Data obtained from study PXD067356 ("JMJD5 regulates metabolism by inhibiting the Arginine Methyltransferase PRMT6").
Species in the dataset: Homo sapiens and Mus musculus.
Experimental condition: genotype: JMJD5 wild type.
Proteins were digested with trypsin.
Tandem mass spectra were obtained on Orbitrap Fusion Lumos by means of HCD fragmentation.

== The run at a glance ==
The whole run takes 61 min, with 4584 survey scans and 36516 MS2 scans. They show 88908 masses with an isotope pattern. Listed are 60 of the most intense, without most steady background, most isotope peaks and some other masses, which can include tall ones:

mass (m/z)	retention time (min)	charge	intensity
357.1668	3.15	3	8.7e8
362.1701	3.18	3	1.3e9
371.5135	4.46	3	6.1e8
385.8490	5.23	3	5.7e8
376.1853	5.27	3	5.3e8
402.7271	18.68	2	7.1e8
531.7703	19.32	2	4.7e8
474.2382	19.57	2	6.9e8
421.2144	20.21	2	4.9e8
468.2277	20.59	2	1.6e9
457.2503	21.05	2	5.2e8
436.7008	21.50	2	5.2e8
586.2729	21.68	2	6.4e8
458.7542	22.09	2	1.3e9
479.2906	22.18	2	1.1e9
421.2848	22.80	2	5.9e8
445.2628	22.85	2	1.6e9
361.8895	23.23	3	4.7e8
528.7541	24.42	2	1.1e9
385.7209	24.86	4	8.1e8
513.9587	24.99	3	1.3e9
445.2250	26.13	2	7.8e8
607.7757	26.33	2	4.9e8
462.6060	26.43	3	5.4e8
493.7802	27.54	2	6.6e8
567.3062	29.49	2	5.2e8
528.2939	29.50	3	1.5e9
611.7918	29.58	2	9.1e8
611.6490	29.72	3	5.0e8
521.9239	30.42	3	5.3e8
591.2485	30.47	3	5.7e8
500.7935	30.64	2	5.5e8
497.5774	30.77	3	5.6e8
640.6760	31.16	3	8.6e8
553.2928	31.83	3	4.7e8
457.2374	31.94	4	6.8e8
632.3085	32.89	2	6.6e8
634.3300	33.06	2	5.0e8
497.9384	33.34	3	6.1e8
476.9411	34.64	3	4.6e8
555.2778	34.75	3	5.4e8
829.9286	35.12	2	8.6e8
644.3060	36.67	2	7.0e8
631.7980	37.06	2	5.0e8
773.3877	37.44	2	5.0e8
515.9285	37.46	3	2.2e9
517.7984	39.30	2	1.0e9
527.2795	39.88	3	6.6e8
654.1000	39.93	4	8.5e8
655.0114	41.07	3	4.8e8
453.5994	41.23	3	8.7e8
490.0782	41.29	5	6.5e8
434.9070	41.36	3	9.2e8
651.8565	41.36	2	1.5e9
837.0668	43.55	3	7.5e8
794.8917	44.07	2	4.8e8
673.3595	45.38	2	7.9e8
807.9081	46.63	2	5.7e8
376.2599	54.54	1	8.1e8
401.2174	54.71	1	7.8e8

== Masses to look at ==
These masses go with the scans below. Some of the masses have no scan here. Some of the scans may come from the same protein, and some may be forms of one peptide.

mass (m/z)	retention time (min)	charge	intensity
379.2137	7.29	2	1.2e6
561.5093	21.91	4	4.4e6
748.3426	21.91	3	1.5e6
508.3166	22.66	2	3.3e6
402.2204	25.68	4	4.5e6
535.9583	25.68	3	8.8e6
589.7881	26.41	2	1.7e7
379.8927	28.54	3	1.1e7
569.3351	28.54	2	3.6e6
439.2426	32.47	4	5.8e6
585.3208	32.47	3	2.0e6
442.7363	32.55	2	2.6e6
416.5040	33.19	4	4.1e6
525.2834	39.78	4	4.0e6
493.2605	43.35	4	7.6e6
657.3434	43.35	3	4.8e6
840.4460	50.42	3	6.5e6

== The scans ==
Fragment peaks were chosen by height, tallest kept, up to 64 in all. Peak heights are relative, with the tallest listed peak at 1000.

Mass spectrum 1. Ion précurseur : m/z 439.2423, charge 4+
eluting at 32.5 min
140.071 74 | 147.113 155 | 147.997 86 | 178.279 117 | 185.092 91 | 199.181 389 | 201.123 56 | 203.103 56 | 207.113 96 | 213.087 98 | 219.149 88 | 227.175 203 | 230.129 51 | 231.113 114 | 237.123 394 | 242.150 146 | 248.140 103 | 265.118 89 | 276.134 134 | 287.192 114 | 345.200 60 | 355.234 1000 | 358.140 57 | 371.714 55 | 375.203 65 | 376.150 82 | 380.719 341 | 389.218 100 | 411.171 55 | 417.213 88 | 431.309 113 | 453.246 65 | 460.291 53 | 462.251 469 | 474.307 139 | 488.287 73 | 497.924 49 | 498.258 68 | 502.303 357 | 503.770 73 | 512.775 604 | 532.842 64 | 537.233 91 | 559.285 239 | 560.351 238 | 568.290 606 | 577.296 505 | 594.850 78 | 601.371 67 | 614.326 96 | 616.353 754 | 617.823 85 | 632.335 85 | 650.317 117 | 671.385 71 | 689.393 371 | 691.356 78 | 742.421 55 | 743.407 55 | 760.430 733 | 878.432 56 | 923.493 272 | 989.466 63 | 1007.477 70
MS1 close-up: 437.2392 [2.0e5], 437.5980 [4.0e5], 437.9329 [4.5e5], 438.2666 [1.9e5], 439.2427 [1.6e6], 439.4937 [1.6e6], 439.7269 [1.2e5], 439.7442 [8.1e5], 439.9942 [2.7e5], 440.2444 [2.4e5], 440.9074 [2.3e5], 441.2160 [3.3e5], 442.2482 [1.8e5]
Peptide matches:
1. IIQFVETYAEERKK (confidence 99%)
Protein: 5'-3' DNA helicase ZGRF1 (ZGRF1, Q86YA3)
Interpreted peaks:
140.071 74 = ? | 147.113 155 = y1 | 147.997 86 = ? | 178.279 117 = ? | 185.092 91 = ? | 199.181 389 = a2 | 201.123 56 = ? | 203.103 56 = ? | 207.113 96 = ? | 213.087 98 = ? | 219.149 88 = ? | 227.175 203 = b2 | 230.129 51 = ? | 231.113 114 = ? | 237.123 394 = TY-CO internal | 242.150 146 = IQ internal | 248.140 103 = QF-CO internal | 265.118 89 = TY internal | 276.134 134 = QF internal | 287.192 114 = ? | 345.200 60 = y5 2+ | 355.234 1000 = b3 | 358.140 57 = ? | 371.714 55 = y6-H2O 2+ | 375.203 65 = QFV internal | 376.150 82 = ? | 380.719 341 = y6 2+ | 389.218 100 = IQF internal | 411.171 55 = ? | 417.213 88 = ? | 431.309 113 = y3 | 453.246 65 = y7-H2O 2+ | 460.291 53 = ? | 462.251 469 = y7 2+ | 474.307 139 = a4 | 488.287 73 = IQFV internal | 497.924 49 = ? | 498.258 68 = ? | 502.303 357 = b4 | 503.770 73 = y8-H2O 2+ | 512.775 604 = y8 2+ | 532.842 64 = ? | 537.233 91 = ? | 559.285 239 = ? | 560.351 238 = y4 | 568.290 606 = y9-H2O 2+ | 577.296 505 = y9 2+ | 594.850 78 = ? | 601.371 67 = b5 | 614.326 96 = ? | 616.353 754 = ? | 617.823 85 = y10-H2O 2+ | 632.335 85 = ? | 650.317 117 = ? | 671.385 71 = y5-H2O | 689.393 371 = y5 | 691.356 78 = y11-H2O 2+ | 742.421 55 = y6-H2O | 743.407 55 = y6-NH3 | 760.430 733 = y6 | 878.432 56 = ? | 923.493 272 = y7 | 989.466 63 = ? | 1007.477 70 = ?

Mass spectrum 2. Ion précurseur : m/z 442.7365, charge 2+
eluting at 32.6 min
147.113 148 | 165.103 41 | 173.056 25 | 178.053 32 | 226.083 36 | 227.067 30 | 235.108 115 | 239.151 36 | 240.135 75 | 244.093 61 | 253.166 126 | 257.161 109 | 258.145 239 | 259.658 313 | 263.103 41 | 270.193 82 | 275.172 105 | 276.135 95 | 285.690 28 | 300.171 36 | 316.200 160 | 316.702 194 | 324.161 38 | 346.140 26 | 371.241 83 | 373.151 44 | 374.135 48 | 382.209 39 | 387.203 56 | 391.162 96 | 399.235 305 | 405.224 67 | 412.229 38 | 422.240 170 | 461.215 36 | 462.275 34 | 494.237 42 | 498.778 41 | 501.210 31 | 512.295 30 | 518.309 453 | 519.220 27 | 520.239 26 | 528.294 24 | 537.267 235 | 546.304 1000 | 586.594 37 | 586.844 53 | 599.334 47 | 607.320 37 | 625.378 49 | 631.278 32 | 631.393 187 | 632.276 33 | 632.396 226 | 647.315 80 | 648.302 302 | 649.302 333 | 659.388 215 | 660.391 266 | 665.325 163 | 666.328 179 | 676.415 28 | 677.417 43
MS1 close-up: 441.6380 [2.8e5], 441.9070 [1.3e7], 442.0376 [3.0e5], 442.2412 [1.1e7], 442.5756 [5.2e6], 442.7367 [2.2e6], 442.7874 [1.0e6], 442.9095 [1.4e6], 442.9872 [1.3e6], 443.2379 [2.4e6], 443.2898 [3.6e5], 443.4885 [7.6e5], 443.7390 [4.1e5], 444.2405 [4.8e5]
Peptide matches:
1. [Carbamyl]-ELHALMK (confidence 35%)
2. something unlisted (confidence 65%)
Protein: 5'-3' DNA helicase ZGRF1 (ZGRF1, Q86YA3), if the peptide is right
Interpreted peaks:
147.113 148 = y1 | 165.103 41 = ? | 173.056 25 = b1 | 178.053 32 = ? | 226.083 36 = ? | 227.067 30 = ? | 235.108 115 = ? | 239.151 36 = ? | 240.135 75 = ? | 244.093 61 = ? | 253.166 126 = ? | 257.161 109 = ? | 258.145 239 = a2 | 259.658 313 = ? | 263.103 41 = ? | 270.193 82 = ? | 275.172 105 = ? | 276.135 95 = ? | 285.690 28 = ? | 300.171 36 = y5 2+ | 316.200 160 = ? | 316.702 194 = ? | 324.161 38 = ? | 346.140 26 = ? | 371.241 83 = ? | 373.151 44 = ? | 374.135 48 = ? | 382.209 39 = ? | 387.203 56 = ? | 391.162 96 = ? | 399.235 305 = ? | 405.224 67 = ? | 412.229 38 = ? | 422.240 170 = ? | 461.215 36 = ? | 462.275 34 = y4 | 494.237 42 = b4 | 498.778 41 = ? | 501.210 31 = ? | 512.295 30 = ? | 518.309 453 = ? | 519.220 27 = ? | 520.239 26 = ? | 528.294 24 = ? | 537.267 235 = ? | 546.304 1000 = ? | 586.594 37 = ? | 586.844 53 = ? | 599.334 47 = y5 | 607.320 37 = b5 | 625.378 49 = ? | 631.278 32 = ? | 631.393 187 = ? | 632.276 33 = ? | 632.396 226 = ? | 647.315 80 = ? | 648.302 302 = ? | 649.302 333 = ? | 659.388 215 = ? | 660.391 266 = ? | 665.325 163 = ? | 666.328 179 = ? | 676.415 28 = ? | 677.417 43 = ?

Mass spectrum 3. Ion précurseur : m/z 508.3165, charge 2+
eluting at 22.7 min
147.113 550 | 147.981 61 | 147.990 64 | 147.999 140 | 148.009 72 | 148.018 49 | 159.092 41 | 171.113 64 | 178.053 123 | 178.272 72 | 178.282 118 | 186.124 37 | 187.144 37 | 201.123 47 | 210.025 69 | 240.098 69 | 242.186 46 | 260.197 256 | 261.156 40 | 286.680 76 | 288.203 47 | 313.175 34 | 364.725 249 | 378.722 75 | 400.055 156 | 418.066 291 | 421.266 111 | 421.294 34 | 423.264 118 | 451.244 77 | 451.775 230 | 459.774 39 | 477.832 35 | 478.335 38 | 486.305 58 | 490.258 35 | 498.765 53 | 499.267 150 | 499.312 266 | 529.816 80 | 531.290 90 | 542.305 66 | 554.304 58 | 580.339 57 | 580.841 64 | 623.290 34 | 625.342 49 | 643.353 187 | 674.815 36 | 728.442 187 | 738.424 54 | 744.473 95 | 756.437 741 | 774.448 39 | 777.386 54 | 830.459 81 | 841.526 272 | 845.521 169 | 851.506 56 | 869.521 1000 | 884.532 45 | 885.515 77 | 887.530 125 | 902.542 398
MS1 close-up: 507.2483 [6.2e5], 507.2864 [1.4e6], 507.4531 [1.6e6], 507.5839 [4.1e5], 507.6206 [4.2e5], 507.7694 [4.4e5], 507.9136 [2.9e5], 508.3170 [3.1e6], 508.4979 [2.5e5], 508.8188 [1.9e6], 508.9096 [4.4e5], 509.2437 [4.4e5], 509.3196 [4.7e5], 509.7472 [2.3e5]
Peptide matches:
1. LGTNRTLLK (confidence 99%)
Protein: 5'-3' DNA helicase ZGRF1 (ZGRF1, Q86YA3)
Interpreted peaks:
147.113 550 = y1 | 147.981 61 = ? | 147.990 64 = ? | 147.999 140 = ? | 148.009 72 = ? | 148.018 49 = ? | 159.092 41 = ? | 171.113 64 = b2 | 178.053 123 = ? | 178.272 72 = ? | 178.282 118 = ? | 186.124 37 = ? | 187.144 37 = ? | 201.123 47 = ? | 210.025 69 = ? | 240.098 69 = ? | 242.186 46 = y2-H2O | 260.197 256 = y2 | 261.156 40 = ? | 286.680 76 = ? | 288.203 47 = ? | 313.175 34 = b6-H2O 2+ | 364.725 249 = ? | 378.722 75 = b7 2+ | 400.055 156 = ? | 418.066 291 = ? | 421.266 111 = ? | 421.294 34 = ? | 423.264 118 = y7 2+ | 451.244 77 = ? | 451.775 230 = y8 2+ | 459.774 39 = ? | 477.832 35 = ? | 478.335 38 = ? | 486.305 58 = ? | 490.258 35 = ? | 498.765 53 = ? | 499.267 150 = ? | 499.312 266 = prec-H2O 2+ | 529.816 80 = ? | 531.290 90 = ? | 542.305 66 = b5 | 554.304 58 = ? | 580.339 57 = ? | 580.841 64 = ? | 623.290 34 = ? | 625.342 49 = b6-H2O | 643.353 187 = b6 | 674.815 36 = ? | 728.442 187 = a7 | 738.424 54 = b7-H2O | 744.473 95 = y6 | 756.437 741 = b7 | 774.448 39 = ? | 777.386 54 = ? | 830.459 81 = ? | 841.526 272 = a8 | 845.521 169 = y7 | 851.506 56 = b8-H2O | 869.521 1000 = b8 | 884.532 45 = y8-H2O | 885.515 77 = y8-NH3 | 887.530 125 = ? | 902.542 398 = y8

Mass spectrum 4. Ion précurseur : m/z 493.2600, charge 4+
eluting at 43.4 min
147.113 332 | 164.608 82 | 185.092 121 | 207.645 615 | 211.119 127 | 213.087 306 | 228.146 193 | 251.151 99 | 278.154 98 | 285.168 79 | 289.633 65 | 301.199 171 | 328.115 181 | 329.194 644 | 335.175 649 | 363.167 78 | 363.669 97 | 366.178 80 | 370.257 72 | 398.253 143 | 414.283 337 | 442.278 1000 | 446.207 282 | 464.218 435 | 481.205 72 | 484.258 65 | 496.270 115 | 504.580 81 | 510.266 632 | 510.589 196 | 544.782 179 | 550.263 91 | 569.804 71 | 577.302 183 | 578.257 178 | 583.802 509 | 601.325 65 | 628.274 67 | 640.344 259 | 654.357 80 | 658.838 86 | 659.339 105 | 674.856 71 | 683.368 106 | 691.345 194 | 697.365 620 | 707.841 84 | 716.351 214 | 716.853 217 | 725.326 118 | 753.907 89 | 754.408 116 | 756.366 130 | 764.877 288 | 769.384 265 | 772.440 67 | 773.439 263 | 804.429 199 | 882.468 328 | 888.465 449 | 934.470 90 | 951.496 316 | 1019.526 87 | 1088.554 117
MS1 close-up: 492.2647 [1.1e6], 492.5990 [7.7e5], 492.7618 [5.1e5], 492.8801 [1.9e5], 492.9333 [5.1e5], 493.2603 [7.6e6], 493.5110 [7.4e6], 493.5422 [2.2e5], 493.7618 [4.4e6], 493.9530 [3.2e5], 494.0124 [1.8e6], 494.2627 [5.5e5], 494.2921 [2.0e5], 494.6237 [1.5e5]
Peptide matches:
1. ARTLPDDLHFLNLEGMK (confidence 99%)
Protein: 5'-3' DNA helicase ZGRF1 (ZGRF1, Q86YA3)
Interpreted peaks:
147.113 332 = y1 | 164.608 82 = ? | 185.092 121 = PD-CO internal | 207.645 615 = ? | 211.119 127 = b2-NH3 | 213.087 306 = PD internal | 228.146 193 = b2 | 251.151 99 = LH internal | 278.154 98 = y2 | 285.168 79 = ? | 289.633 65 = ? | 301.199 171 = a3 | 328.115 181 = PDD internal | 329.194 644 = b3 | 335.175 649 = y3 | 363.167 78 = ? | 363.669 97 = ? | 366.178 80 = DLH internal | 370.257 72 = ? | 398.253 143 = ? | 414.283 337 = a4 | 442.278 1000 = b4 | 446.207 282 = y4-H2O | 464.218 435 = y4 | 481.205 72 = DDLH internal | 484.258 65 = ? | 496.270 115 = ? | 504.580 81 = ? | 510.266 632 = b9 2+ | 510.589 196 = ? | 544.782 179 = y9 2+ | 550.263 91 = ? | 569.804 71 = ? | 577.302 183 = y5 | 578.257 178 = PDDLH internal | 583.802 509 = b10 2+ | 601.325 65 = y10 2+ | 628.274 67 = ? | 640.344 259 = b11 2+ | 654.357 80 = b6 | 658.838 86 = y11 2+ | 659.339 105 = y11 2+ M+1 | 674.856 71 = ? | 683.368 106 = ? | 691.345 194 = y6 | 697.365 620 = b12 2+ | 707.841 84 = y12-NH3 2+ | 716.351 214 = y12 2+ | 716.853 217 = y12 2+ M+1 | 725.326 118 = PDDLHF internal | 753.907 89 = b13 2+ | 754.408 116 = b13 2+ M+1 | 756.366 130 = y13-NH3 2+ | 764.877 288 = y13 2+ | 769.384 265 = b7 | 772.440 67 = ? | 773.439 263 = ? | 804.429 199 = y7 | 882.468 328 = b8 | 888.465 449 = ? | 934.470 90 = y8-NH3 | 951.496 316 = y8 | 1019.526 87 = b9 | 1088.554 117 = y9

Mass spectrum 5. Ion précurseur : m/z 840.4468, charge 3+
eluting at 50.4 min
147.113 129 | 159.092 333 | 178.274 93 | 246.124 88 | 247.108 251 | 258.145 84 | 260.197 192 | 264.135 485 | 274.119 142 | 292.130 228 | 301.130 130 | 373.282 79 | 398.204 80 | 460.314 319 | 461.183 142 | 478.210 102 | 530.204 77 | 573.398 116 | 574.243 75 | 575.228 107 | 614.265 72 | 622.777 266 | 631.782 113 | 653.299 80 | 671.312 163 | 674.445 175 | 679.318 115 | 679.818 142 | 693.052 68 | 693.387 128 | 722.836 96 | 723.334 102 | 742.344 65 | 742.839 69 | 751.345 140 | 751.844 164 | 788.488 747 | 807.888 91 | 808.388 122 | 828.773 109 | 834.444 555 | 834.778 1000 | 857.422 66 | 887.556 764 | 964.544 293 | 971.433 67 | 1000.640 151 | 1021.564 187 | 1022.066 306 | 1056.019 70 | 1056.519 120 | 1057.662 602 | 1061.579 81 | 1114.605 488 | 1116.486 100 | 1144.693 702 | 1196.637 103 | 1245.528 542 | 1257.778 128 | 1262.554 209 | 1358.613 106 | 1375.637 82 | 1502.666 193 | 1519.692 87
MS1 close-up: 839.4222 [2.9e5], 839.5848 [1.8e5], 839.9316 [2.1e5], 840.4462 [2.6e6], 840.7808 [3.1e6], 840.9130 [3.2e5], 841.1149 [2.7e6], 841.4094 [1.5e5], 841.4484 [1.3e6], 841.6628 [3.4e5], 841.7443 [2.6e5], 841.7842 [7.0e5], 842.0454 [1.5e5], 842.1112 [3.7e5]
Peptide matches:
1. QYWNPRNSSELSGLVNTISILK (confidence 99%)
Protein: 5'-3' DNA helicase ZGRF1 (ZGRF1, Q86YA3)
Interpreted peaks:
147.113 129 = y1 | 159.092 333 = Imm-W | 178.274 93 = ? | 246.124 88 = ? | 247.108 251 = ? | 258.145 84 = LSG internal | 260.197 192 = y2 | 264.135 485 = a2 | 274.119 142 = b2-H2O | 292.130 228 = b2 | 301.130 130 = WN internal | 373.282 79 = y3 | 398.204 80 = ? | 460.314 319 = y4 | 461.183 142 = b3-NH3 | 478.210 102 = b3 | 530.204 77 = ? | 573.398 116 = y5 | 574.243 75 = b4-H2O | 575.228 107 = b4-NH3 | 614.265 72 = ? | 622.777 266 = b10-H2O 2+ | 631.782 113 = b10 2+ | 653.299 80 = ? | 671.312 163 = PRNSSE internal | 674.445 175 = y6 | 679.318 115 = b11-H2O 2+ | 679.818 142 = b11-H2O 2+ M+1 | 693.052 68 = ? | 693.387 128 = ? | 722.836 96 = b12-H2O 2+ | 723.334 102 = b12-H2O 2+ M+1 | 742.344 65 = ? | 742.839 69 = ? | 751.345 140 = b13-H2O 2+ | 751.844 164 = b13-NH3 2+ | 788.488 747 = y7 | 807.888 91 = b14-H2O 2+ | 808.388 122 = b14-H2O 2+ M+1 | 828.773 109 = ? | 834.444 555 = prec-H2O 3+ | 834.778 1000 = prec-NH3 3+ | 857.422 66 = b15-H2O 2+ | 887.556 764 = y8 | 964.544 293 = y18 2+ | 971.433 67 = ? | 1000.640 151 = y9 | 1021.564 187 = y19 2+ | 1022.066 306 = y19 2+ M+1 | 1056.019 70 = ? | 1056.519 120 = ? | 1057.662 602 = y10 | 1061.579 81 = ? | 1114.605 488 = y20 2+ | 1116.486 100 = b9-NH3 | 1144.693 702 = y11 | 1196.637 103 = ? | 1245.528 542 = b10-NH3 | 1257.778 128 = y12 | 1262.554 209 = b10 | 1358.613 106 = b11-NH3 | 1375.637 82 = b11 | 1502.666 193 = b13-NH3 | 1519.692 87 = b13

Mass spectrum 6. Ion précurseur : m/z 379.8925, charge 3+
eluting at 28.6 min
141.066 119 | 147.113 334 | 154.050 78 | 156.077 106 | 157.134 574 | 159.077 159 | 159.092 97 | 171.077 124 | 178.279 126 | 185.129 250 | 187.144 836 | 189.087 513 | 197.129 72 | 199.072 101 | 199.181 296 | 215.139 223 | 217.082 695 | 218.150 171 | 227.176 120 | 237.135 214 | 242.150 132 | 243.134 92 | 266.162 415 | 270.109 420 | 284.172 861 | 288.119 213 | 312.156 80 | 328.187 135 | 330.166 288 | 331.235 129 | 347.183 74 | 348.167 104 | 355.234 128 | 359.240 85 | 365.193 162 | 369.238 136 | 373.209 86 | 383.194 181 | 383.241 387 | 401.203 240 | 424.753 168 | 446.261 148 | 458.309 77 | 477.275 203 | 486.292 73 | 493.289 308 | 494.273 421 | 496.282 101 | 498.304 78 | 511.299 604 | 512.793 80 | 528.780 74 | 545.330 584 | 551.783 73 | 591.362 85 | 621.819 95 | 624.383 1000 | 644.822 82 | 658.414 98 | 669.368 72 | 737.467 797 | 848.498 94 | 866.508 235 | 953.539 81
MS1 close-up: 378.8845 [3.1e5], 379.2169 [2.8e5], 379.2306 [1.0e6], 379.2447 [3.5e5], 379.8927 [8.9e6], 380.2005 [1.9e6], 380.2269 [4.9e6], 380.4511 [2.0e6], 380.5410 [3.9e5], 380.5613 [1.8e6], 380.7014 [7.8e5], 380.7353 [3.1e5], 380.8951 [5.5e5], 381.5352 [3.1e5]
Peptide matches:
1. LASELIQVHK (confidence 99%)
Protein: 5'-3' DNA helicase ZGRF1 (ZGRF1, Q86YA3)
Interpreted peaks:
141.066 119 = AS-H2O internal | 147.113 334 = y1 | 154.050 78 = ? | 156.077 106 = ? | 157.134 574 = a2 | 159.077 159 = AS internal | 159.092 97 = ? | 171.077 124 = ? | 178.279 126 = ? | 185.129 250 = b2 | 187.144 836 = ? | 189.087 513 = SE-CO internal | 197.129 72 = ? | 199.072 101 = SE-H2O internal | 199.181 296 = LI-CO internal | 215.139 223 = EL-CO internal | 217.082 695 = SE internal | 218.150 171 = ? | 227.176 120 = LI internal | 237.135 214 = VH internal | 242.150 132 = IQ internal | 243.134 92 = EL internal | 266.162 415 = y2-H2O | 270.109 420 = ASE-H2O internal | 284.172 861 = y2 | 288.119 213 = ASE internal | 312.156 80 = SEL-H2O internal | 328.187 135 = ? | 330.166 288 = SEL internal | 331.235 129 = ? | 347.183 74 = ? | 348.167 104 = ? | 355.234 128 = LIQ internal | 359.240 85 = ? | 365.193 162 = QVH internal | 369.238 136 = y6 2+ | 373.209 86 = a4 | 383.194 181 = b4-H2O | 383.241 387 = y3 | 401.203 240 = b4 | 424.753 168 = y7-H2O 2+ | 446.261 148 = ? | 458.309 77 = ? | 477.275 203 = y8 2+ | 486.292 73 = ? | 493.289 308 = y4-H2O | 494.273 421 = y4-NH3 | 496.282 101 = b9 2+ | 498.304 78 = ? | 511.299 604 = y4 | 512.793 80 = y9 2+ | 528.780 74 = ? | 545.330 584 = ? | 551.783 73 = ? | 591.362 85 = ? | 621.819 95 = ? | 624.383 1000 = y5 | 644.822 82 = ? | 658.414 98 = ? | 669.368 72 = ? | 737.467 797 = y6 | 848.498 94 = y7-H2O | 866.508 235 = y7 | 953.539 81 = y8

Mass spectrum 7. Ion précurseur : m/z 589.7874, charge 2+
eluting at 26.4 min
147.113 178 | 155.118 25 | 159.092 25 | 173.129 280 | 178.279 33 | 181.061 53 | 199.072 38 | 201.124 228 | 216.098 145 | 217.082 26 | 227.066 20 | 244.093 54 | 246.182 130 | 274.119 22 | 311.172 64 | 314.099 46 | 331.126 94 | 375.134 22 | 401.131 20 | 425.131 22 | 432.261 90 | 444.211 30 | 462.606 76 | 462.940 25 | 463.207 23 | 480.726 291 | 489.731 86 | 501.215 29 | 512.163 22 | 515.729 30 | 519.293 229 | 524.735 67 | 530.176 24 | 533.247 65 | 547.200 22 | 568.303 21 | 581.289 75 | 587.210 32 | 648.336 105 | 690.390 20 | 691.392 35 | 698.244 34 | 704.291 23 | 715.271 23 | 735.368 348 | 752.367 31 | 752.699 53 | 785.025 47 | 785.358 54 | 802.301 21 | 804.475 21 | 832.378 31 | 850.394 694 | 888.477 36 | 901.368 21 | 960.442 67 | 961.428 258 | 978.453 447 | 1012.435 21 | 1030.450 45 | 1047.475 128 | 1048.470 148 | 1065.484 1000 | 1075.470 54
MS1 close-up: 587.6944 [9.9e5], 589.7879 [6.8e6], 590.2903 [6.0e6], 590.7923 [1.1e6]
Peptide matches:
1. ISQDSESWVK (confidence 99%)
Protein: 5'-3' DNA helicase ZGRF1 (ZGRF1, Q86YA3)
Interpreted peaks:
147.113 178 = y1 | 155.118 25 = ? | 159.092 25 = Imm-W | 173.129 280 = a2 | 178.279 33 = ? | 181.061 53 = ? | 199.072 38 = SE-H2O internal | 201.124 228 = b2 | 216.098 145 = SQ internal | 217.082 26 = SE internal | 227.066 20 = ? | 244.093 54 = QD internal | 246.182 130 = y2 | 274.119 22 = SW internal | 311.172 64 = b3-H2O | 314.099 46 = ? | 331.126 94 = SQD internal | 375.134 22 = ? | 401.131 20 = ? | 425.131 22 = ? | 432.261 90 = y3 | 444.211 30 = b4 | 462.606 76 = ? | 462.940 25 = ? | 463.207 23 = ? | 480.726 291 = y8-H2O 2+ | 489.731 86 = y8 2+ | 501.215 29 = ? | 512.163 22 = ? | 515.729 30 = ? | 519.293 229 = y4 | 524.735 67 = y9-NH3 2+ | 530.176 24 = ? | 533.247 65 = y9 2+ | 547.200 22 = ? | 568.303 21 = ? | 581.289 75 = ? | 587.210 32 = ? | 648.336 105 = y5 | 690.390 20 = ? | 691.392 35 = ? | 698.244 34 = ? | 704.291 23 = ? | 715.271 23 = ? | 735.368 348 = y6 | 752.367 31 = ? | 752.699 53 = ? | 785.025 47 = ? | 785.358 54 = ? | 802.301 21 = ? | 804.475 21 = ? | 832.378 31 = y7-H2O | 850.394 694 = y7 | 888.477 36 = ? | 901.368 21 = ? | 960.442 67 = y8-H2O | 961.428 258 = y8-NH3 | 978.453 447 = y8 | 1012.435 21 = ? | 1030.450 45 = ? | 1047.475 128 = y9-H2O | 1048.470 148 = y9-H2O M+1 | 1065.484 1000 = y9 | 1075.470 54 = ?

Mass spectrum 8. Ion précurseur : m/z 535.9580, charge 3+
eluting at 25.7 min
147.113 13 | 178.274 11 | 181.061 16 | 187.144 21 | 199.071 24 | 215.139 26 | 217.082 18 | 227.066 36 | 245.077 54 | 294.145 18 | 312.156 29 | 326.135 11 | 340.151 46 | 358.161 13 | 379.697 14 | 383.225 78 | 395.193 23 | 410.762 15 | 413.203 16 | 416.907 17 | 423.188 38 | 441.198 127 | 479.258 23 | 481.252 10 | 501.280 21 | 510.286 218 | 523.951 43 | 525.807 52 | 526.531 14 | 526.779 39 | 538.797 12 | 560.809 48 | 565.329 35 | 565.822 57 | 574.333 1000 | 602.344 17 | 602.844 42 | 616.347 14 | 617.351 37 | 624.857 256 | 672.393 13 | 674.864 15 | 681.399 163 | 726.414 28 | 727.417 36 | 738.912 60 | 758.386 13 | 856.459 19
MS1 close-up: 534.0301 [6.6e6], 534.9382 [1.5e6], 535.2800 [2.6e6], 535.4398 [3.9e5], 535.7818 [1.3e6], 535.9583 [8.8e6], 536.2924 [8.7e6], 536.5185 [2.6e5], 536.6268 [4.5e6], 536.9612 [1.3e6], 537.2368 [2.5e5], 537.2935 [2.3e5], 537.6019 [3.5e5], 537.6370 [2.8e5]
Peptide matches:
1. EDLTPTERVYVRK (confidence 99%)
Protein: 5'-3' DNA helicase ZGRF1 (ZGRF1, Q86YA3)
Interpreted peaks:
147.113 13 = y1 | 178.274 11 = ? | 181.061 16 = ? | 187.144 21 = LT-CO internal | 199.071 24 = ? | 215.139 26 = LT internal | 217.082 18 = a2 | 227.066 36 = b2-H2O | 245.077 54 = b2 | 294.145 18 = ? | 312.156 29 = ? | 326.135 11 = ? | 340.151 46 = b3-H2O | 358.161 13 = b3 | 379.697 14 = ? | 383.225 78 = ? | 395.193 23 = ? | 410.762 15 = y6 2+ | 413.203 16 = ? | 416.907 17 = y10 3+ | 423.188 38 = ? | 441.198 127 = b4-H2O | 479.258 23 = ? | 481.252 10 = ? | 501.280 21 = ? | 510.286 218 = ? | 523.951 43 = ? | 525.807 52 = y8 2+ | 526.531 14 = ? | 526.779 39 = ? | 538.797 12 = ? | 560.809 48 = ? | 565.329 35 = y9-H2O 2+ | 565.822 57 = y9-NH3 2+ | 574.333 1000 = y9 2+ | 602.344 17 = ? | 602.844 42 = ? | 616.347 14 = y10-NH3 2+ | 617.351 37 = ? | 624.857 256 = y10 2+ | 672.393 13 = y11-H2O 2+ | 674.864 15 = ? | 681.399 163 = y11 2+ | 726.414 28 = ? | 727.417 36 = ? | 738.912 60 = y12 2+ | 758.386 13 = ? | 856.459 19 = ?

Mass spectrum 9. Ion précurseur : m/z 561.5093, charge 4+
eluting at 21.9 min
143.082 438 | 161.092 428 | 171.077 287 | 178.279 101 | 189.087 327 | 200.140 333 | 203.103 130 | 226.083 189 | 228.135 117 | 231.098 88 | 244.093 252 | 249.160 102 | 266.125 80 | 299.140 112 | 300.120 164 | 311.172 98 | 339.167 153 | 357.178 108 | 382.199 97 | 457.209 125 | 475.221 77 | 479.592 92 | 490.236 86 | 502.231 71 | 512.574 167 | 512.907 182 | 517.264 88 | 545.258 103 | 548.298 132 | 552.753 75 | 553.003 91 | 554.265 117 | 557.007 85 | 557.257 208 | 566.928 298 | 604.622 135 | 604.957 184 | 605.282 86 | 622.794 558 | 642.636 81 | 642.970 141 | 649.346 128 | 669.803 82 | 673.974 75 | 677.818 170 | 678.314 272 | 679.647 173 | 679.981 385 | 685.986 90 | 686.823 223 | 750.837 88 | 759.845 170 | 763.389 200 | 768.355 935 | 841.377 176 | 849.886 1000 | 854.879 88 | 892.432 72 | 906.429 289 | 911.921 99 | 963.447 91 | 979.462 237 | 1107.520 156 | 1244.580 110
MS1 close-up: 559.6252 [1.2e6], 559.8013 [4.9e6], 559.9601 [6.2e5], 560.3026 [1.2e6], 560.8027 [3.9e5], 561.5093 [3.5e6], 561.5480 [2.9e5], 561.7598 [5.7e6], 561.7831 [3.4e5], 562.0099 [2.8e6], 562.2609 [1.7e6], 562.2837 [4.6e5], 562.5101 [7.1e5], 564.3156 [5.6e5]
Peptide matches:
1. STENLYYQHQSENTMRNK (confidence 99%)
Protein: 5'-3' DNA helicase ZGRF1 (ZGRF1, Q86YA3)
Interpreted peaks:
143.082 438 = ? | 161.092 428 = a2 | 171.077 287 = b2-H2O | 178.279 101 = ? | 189.087 327 = b2 | 200.140 333 = NL-CO internal | 203.103 130 = TE-CO internal | 226.083 189 = EN-H2O internal | 228.135 117 = NL internal | 231.098 88 = TE internal | 244.093 252 = EN internal | 249.160 102 = ? | 266.125 80 = QH internal | 299.140 112 = ? | 300.120 164 = b3-H2O | 311.172 98 = ? | 339.167 153 = ENL-H2O internal | 357.178 108 = ENL internal | 382.199 97 = y6 2+ | 457.209 125 = ? | 475.221 77 = ? | 479.592 92 = ? | 490.236 86 = y8 2+ | 502.231 71 = ? | 512.574 167 = y12 3+ | 512.907 182 = y12 3+ M+1 | 517.264 88 = a5 | 545.258 103 = b5 | 548.298 132 = y4 | 552.753 75 = ? | 553.003 91 = ? | 554.265 117 = y9 2+ | 557.007 85 = prec-H2O 4+ | 557.257 208 = prec-NH3 4+ | 566.928 298 = y13 3+ | 604.622 135 = y14 3+ | 604.957 184 = y14 3+ M+1 | 605.282 86 = ? | 622.794 558 = y10 2+ | 642.636 81 = y15 3+ | 642.970 141 = y15 3+ M+1 | 649.346 128 = y5 | 669.803 82 = ? | 673.974 75 = ? | 677.818 170 = y11-H2O 2+ | 678.314 272 = y11-NH3 2+ | 679.647 173 = ? | 679.981 385 = ? | 685.986 90 = ? | 686.823 223 = y11 2+ | 750.837 88 = ? | 759.845 170 = y12-NH3 2+ | 763.389 200 = y6 | 768.355 935 = y12 2+ | 841.377 176 = y13-NH3 2+ | 849.886 1000 = y13 2+ | 854.879 88 = ? | 892.432 72 = y7 | 906.429 289 = y14 2+ | 911.921 99 = ? | 963.447 91 = y15 2+ | 979.462 237 = y8 | 1107.520 156 = y9 | 1244.580 110 = y10

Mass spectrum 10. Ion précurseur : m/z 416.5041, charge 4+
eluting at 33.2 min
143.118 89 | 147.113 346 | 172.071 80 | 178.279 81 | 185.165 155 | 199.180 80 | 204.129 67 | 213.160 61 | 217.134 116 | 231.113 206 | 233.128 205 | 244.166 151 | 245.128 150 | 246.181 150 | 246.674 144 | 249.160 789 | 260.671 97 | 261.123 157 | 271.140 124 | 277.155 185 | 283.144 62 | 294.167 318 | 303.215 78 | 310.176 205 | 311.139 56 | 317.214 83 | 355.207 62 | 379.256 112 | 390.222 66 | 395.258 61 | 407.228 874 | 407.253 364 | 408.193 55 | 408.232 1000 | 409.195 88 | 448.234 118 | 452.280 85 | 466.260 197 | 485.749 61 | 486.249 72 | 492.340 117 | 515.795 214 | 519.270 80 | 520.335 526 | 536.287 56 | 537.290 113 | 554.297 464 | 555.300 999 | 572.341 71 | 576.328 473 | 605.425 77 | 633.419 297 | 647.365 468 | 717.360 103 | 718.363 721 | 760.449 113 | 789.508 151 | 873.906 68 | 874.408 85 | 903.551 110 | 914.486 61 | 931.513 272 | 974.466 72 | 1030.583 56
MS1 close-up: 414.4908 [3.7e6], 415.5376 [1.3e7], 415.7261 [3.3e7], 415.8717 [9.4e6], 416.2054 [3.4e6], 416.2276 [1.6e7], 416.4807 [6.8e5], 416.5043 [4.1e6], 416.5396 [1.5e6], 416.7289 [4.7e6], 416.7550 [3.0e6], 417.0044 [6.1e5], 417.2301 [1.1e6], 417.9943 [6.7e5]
Peptide matches:
1. RHLLIVGNLAC[Carbamidomethyl]LRK (confidence 99%)
Protein: 5'-3' DNA helicase ZGRF1 (ZGRF1, Q86YA3)
Interpreted peaks:
143.118 89 = ? | 147.113 346 = y1 | 172.071 80 = ? | 178.279 81 = ? | 185.165 155 = ? | 199.180 80 = ? | 204.129 67 = b3 2+ | 213.160 61 = ? | 217.134 116 = ? | 231.113 206 = ? | 233.128 205 = ? | 244.166 151 = ? | 245.128 150 = ? | 246.181 150 = ? | 246.674 144 = ? | 249.160 789 = ? | 260.671 97 = b4 2+ | 261.123 157 = ? | 271.140 124 = VGN internal | 277.155 185 = ? | 283.144 62 = ? | 294.167 318 = b2 | 303.215 78 = y2 | 310.176 205 = ? | 311.139 56 = ? | 317.214 83 = b5 2+ | 355.207 62 = ? | 379.256 112 = a3 | 390.222 66 = b3-NH3 | 395.258 61 = b7 2+ | 407.228 874 = ? | 407.253 364 = b3 | 408.193 55 = ? | 408.232 1000 = ? | 409.195 88 = ? | 448.234 118 = ? | 452.280 85 = b8 2+ | 466.260 197 = y8 2+ | 485.749 61 = ? | 486.249 72 = ? | 492.340 117 = a4 | 515.795 214 = y9 2+ | 519.270 80 = ? | 520.335 526 = b4 | 536.287 56 = ? | 537.290 113 = ? | 554.297 464 = ? | 555.300 999 = ? | 572.341 71 = y10 2+ | 576.328 473 = y4 | 605.425 77 = a5 | 633.419 297 = b5 | 647.365 468 = y5 | 717.360 103 = ? | 718.363 721 = ? | 760.449 113 = y6 | 789.508 151 = b7 | 873.906 68 = ? | 874.408 85 = ? | 903.551 110 = b8 | 914.486 61 = y8-NH3 | 931.513 272 = y8 | 974.466 72 = ? | 1030.583 56 = y9

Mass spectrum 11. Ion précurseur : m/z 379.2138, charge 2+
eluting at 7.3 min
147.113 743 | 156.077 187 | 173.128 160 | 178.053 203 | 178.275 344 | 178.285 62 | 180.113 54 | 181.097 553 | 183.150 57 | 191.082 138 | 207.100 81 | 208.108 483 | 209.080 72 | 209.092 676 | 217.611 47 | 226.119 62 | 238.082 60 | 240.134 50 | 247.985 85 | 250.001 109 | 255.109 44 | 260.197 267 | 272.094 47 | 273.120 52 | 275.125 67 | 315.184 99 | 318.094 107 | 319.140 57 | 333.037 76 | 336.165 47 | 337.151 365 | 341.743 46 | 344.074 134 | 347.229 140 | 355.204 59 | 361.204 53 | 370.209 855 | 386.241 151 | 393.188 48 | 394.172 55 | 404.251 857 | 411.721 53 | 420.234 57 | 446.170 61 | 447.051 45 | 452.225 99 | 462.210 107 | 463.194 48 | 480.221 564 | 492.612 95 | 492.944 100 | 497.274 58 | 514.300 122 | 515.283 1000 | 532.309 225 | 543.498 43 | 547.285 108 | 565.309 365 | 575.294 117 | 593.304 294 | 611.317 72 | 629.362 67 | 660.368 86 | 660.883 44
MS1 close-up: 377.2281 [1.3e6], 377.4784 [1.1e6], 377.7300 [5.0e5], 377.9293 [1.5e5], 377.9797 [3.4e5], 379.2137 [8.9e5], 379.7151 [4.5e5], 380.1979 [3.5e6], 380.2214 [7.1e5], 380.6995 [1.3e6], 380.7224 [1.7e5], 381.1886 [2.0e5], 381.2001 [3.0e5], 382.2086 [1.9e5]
Peptide matches:
1. QPQGSLK (confidence 95%)
Protein: 5'-3' DNA helicase ZGRF1 (ZGRF1, Q86YA3)
Interpreted peaks:
147.113 743 = y1 | 156.077 187 = ? | 173.128 160 = ? | 178.053 203 = ? | 178.275 344 = ? | 178.285 62 = ? | 180.113 54 = ? | 181.097 553 = ? | 183.150 57 = ? | 191.082 138 = ? | 207.100 81 = ? | 208.108 483 = b2-H2O | 209.080 72 = ? | 209.092 676 = b2-NH3 | 217.611 47 = ? | 226.119 62 = b2 | 238.082 60 = ? | 240.134 50 = ? | 247.985 85 = ? | 250.001 109 = ? | 255.109 44 = QGS-H2O internal | 260.197 267 = y2 | 272.094 47 = ? | 273.120 52 = QGS internal | 275.125 67 = ? | 315.184 99 = y6 2+ | 318.094 107 = ? | 319.140 57 = ? | 333.037 76 = ? | 336.165 47 = b3-H2O | 337.151 365 = b3-NH3 | 341.743 46 = ? | 344.074 134 = ? | 347.229 140 = y3 | 355.204 59 = ? | 361.204 53 = ? | 370.209 855 = prec-H2O 2+ | 386.241 151 = y4-H2O | 393.188 48 = b4-H2O | 394.172 55 = b4-NH3 | 404.251 857 = y4 | 411.721 53 = ? | 420.234 57 = ? | 446.170 61 = ? | 447.051 45 = ? | 452.225 99 = ? | 462.210 107 = ? | 463.194 48 = ? | 480.221 564 = b5-H2O | 492.612 95 = ? | 492.944 100 = ? | 497.274 58 = ? | 514.300 122 = y5-H2O | 515.283 1000 = y5-NH3 | 532.309 225 = y5 | 543.498 43 = ? | 547.285 108 = ? | 565.309 365 = ? | 575.294 117 = ? | 593.304 294 = b6-H2O | 611.317 72 = b6 | 629.362 67 = y6 | 660.368 86 = ? | 660.883 44 = ?

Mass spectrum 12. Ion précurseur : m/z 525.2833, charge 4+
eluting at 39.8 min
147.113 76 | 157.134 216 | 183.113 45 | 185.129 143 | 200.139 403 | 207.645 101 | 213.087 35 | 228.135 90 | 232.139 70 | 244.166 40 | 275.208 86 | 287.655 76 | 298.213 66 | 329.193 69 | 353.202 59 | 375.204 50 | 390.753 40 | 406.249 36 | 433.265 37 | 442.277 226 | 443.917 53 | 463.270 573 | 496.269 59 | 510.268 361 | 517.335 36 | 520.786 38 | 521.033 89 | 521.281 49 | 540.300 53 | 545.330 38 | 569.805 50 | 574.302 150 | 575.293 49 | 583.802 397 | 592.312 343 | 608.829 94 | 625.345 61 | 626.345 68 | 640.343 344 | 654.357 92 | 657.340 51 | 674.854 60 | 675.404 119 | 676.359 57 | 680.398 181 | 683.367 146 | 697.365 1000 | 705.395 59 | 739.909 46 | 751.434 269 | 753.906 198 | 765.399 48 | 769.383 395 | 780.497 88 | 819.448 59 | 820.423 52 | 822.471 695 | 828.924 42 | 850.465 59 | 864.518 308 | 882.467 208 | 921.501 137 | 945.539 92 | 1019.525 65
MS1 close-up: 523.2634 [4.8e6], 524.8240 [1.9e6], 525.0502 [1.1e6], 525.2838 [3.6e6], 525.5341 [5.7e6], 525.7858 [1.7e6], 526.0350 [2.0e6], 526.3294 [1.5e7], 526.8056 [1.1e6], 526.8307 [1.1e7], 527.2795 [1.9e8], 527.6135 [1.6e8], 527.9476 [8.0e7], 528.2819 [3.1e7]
Relative to scan 4, this peptide measures about 128.09 Da heavier. The peaks in common include scan 4's b8, b9, b9 2+, b10 2+, b11 2+, b12 2+, b13 2+ and y1. Moved by the same mass: that scan's y2 to 406.249 (y3 here), y3 to 463.270 (y4 here), y4 to 592.312 (y5 here), y5 to 705.395 (y6 here), y6 to 819.448 (y7 here).
Peptide matches:
1. ARTLPDDLHFLNLEGMKK (confidence 99%)
Protein: 5'-3' DNA helicase ZGRF1 (ZGRF1, Q86YA3)
Interpreted peaks:
147.113 76 = y1 | 157.134 216 = ? | 183.113 45 = ? | 185.129 143 = ? | 200.139 403 = LN-CO internal | 207.645 101 = ? | 213.087 35 = PD internal | 228.135 90 = LN internal | 232.139 70 = y4 2+ | 244.166 40 = ? | 275.208 86 = y2 | 287.655 76 = y5-H2O 2+ | 298.213 66 = ? | 329.193 69 = b3 | 353.202 59 = y6 2+ | 375.204 50 = FLN internal | 390.753 40 = ? | 406.249 36 = y3 | 433.265 37 = ? | 442.277 226 = b4 | 443.917 53 = y11 3+ | 463.270 573 = y4 | 496.269 59 = ? | 510.268 361 = b9 2+ | 517.335 36 = ? | 520.786 38 = prec-H2O 4+ | 521.033 89 = prec-H2O 4+ M+1 | 521.281 49 = prec-H2O 4+ M+2 | 540.300 53 = y9 2+ | 545.330 38 = ? | 569.805 50 = ? | 574.302 150 = y5-H2O | 575.293 49 = ? | 583.802 397 = b10 2+ | 592.312 343 = y5 | 608.829 94 = y10 2+ | 625.345 61 = ? | 626.345 68 = ? | 640.343 344 = b11 2+ | 654.357 92 = b6 | 657.340 51 = ? | 674.854 60 = ? | 675.404 119 = ? | 676.359 57 = y17 3+ | 680.398 181 = ? | 683.367 146 = ? | 697.365 1000 = b12 2+ | 705.395 59 = y6 | 739.909 46 = ? | 751.434 269 = ? | 753.906 198 = b13 2+ | 765.399 48 = ? | 769.383 395 = b7 | 780.497 88 = ? | 819.448 59 = y7 | 820.423 52 = ? | 822.471 695 = ? | 828.924 42 = y14 2+ | 850.465 59 = ? | 864.518 308 = ? | 882.467 208 = b8 | 921.501 137 = ? | 945.539 92 = ? | 1019.525 65 = b9

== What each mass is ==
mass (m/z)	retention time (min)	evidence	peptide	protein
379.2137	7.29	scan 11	QPQGSLK	ZGRF1
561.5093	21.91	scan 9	STENLYYQHQSENTMRNK	ZGRF1
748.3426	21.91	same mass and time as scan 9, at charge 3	STENLYYQHQSENTMRNK	ZGRF1
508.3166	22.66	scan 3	LGTNRTLLK	ZGRF1
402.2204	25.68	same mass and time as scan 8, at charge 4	EDLTPTERVYVRK	ZGRF1
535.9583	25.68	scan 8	EDLTPTERVYVRK	ZGRF1
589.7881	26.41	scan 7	ISQDSESWVK	ZGRF1
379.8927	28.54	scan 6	LASELIQVHK	ZGRF1
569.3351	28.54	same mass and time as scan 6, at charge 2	LASELIQVHK	ZGRF1
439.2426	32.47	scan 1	IIQFVETYAEERKK	ZGRF1
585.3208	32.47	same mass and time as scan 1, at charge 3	IIQFVETYAEERKK	ZGRF1
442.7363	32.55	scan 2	[Carbamyl]-ELHALMK (only a guess)	ZGRF1, if the peptide is right
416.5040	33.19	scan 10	RHLLIVGNLAC[Carbamidomethyl]LRK	ZGRF1
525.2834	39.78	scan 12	ARTLPDDLHFLNLEGMKK	ZGRF1
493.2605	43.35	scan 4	ARTLPDDLHFLNLEGMK	ZGRF1
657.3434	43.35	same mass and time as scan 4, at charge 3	ARTLPDDLHFLNLEGMK	ZGRF1
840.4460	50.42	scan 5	QYWNPRNSSELSGLVNTISILK	ZGRF1

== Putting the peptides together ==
- Scans 1, 3, 4, 5, 6, 7, 8, 9, 10, 11 and 12: 11 peptides of 5'-3' DNA helicase ZGRF1 (ZGRF1, Q86YA3). These scans cover residues 282-288, 307-324, 371-384, 552-561, 809-830, 1029-1046, 1605-1614, 1754-1766, 1773-1781 and 2032-2045 of its 2104 residues. Scan 2 may belong here too.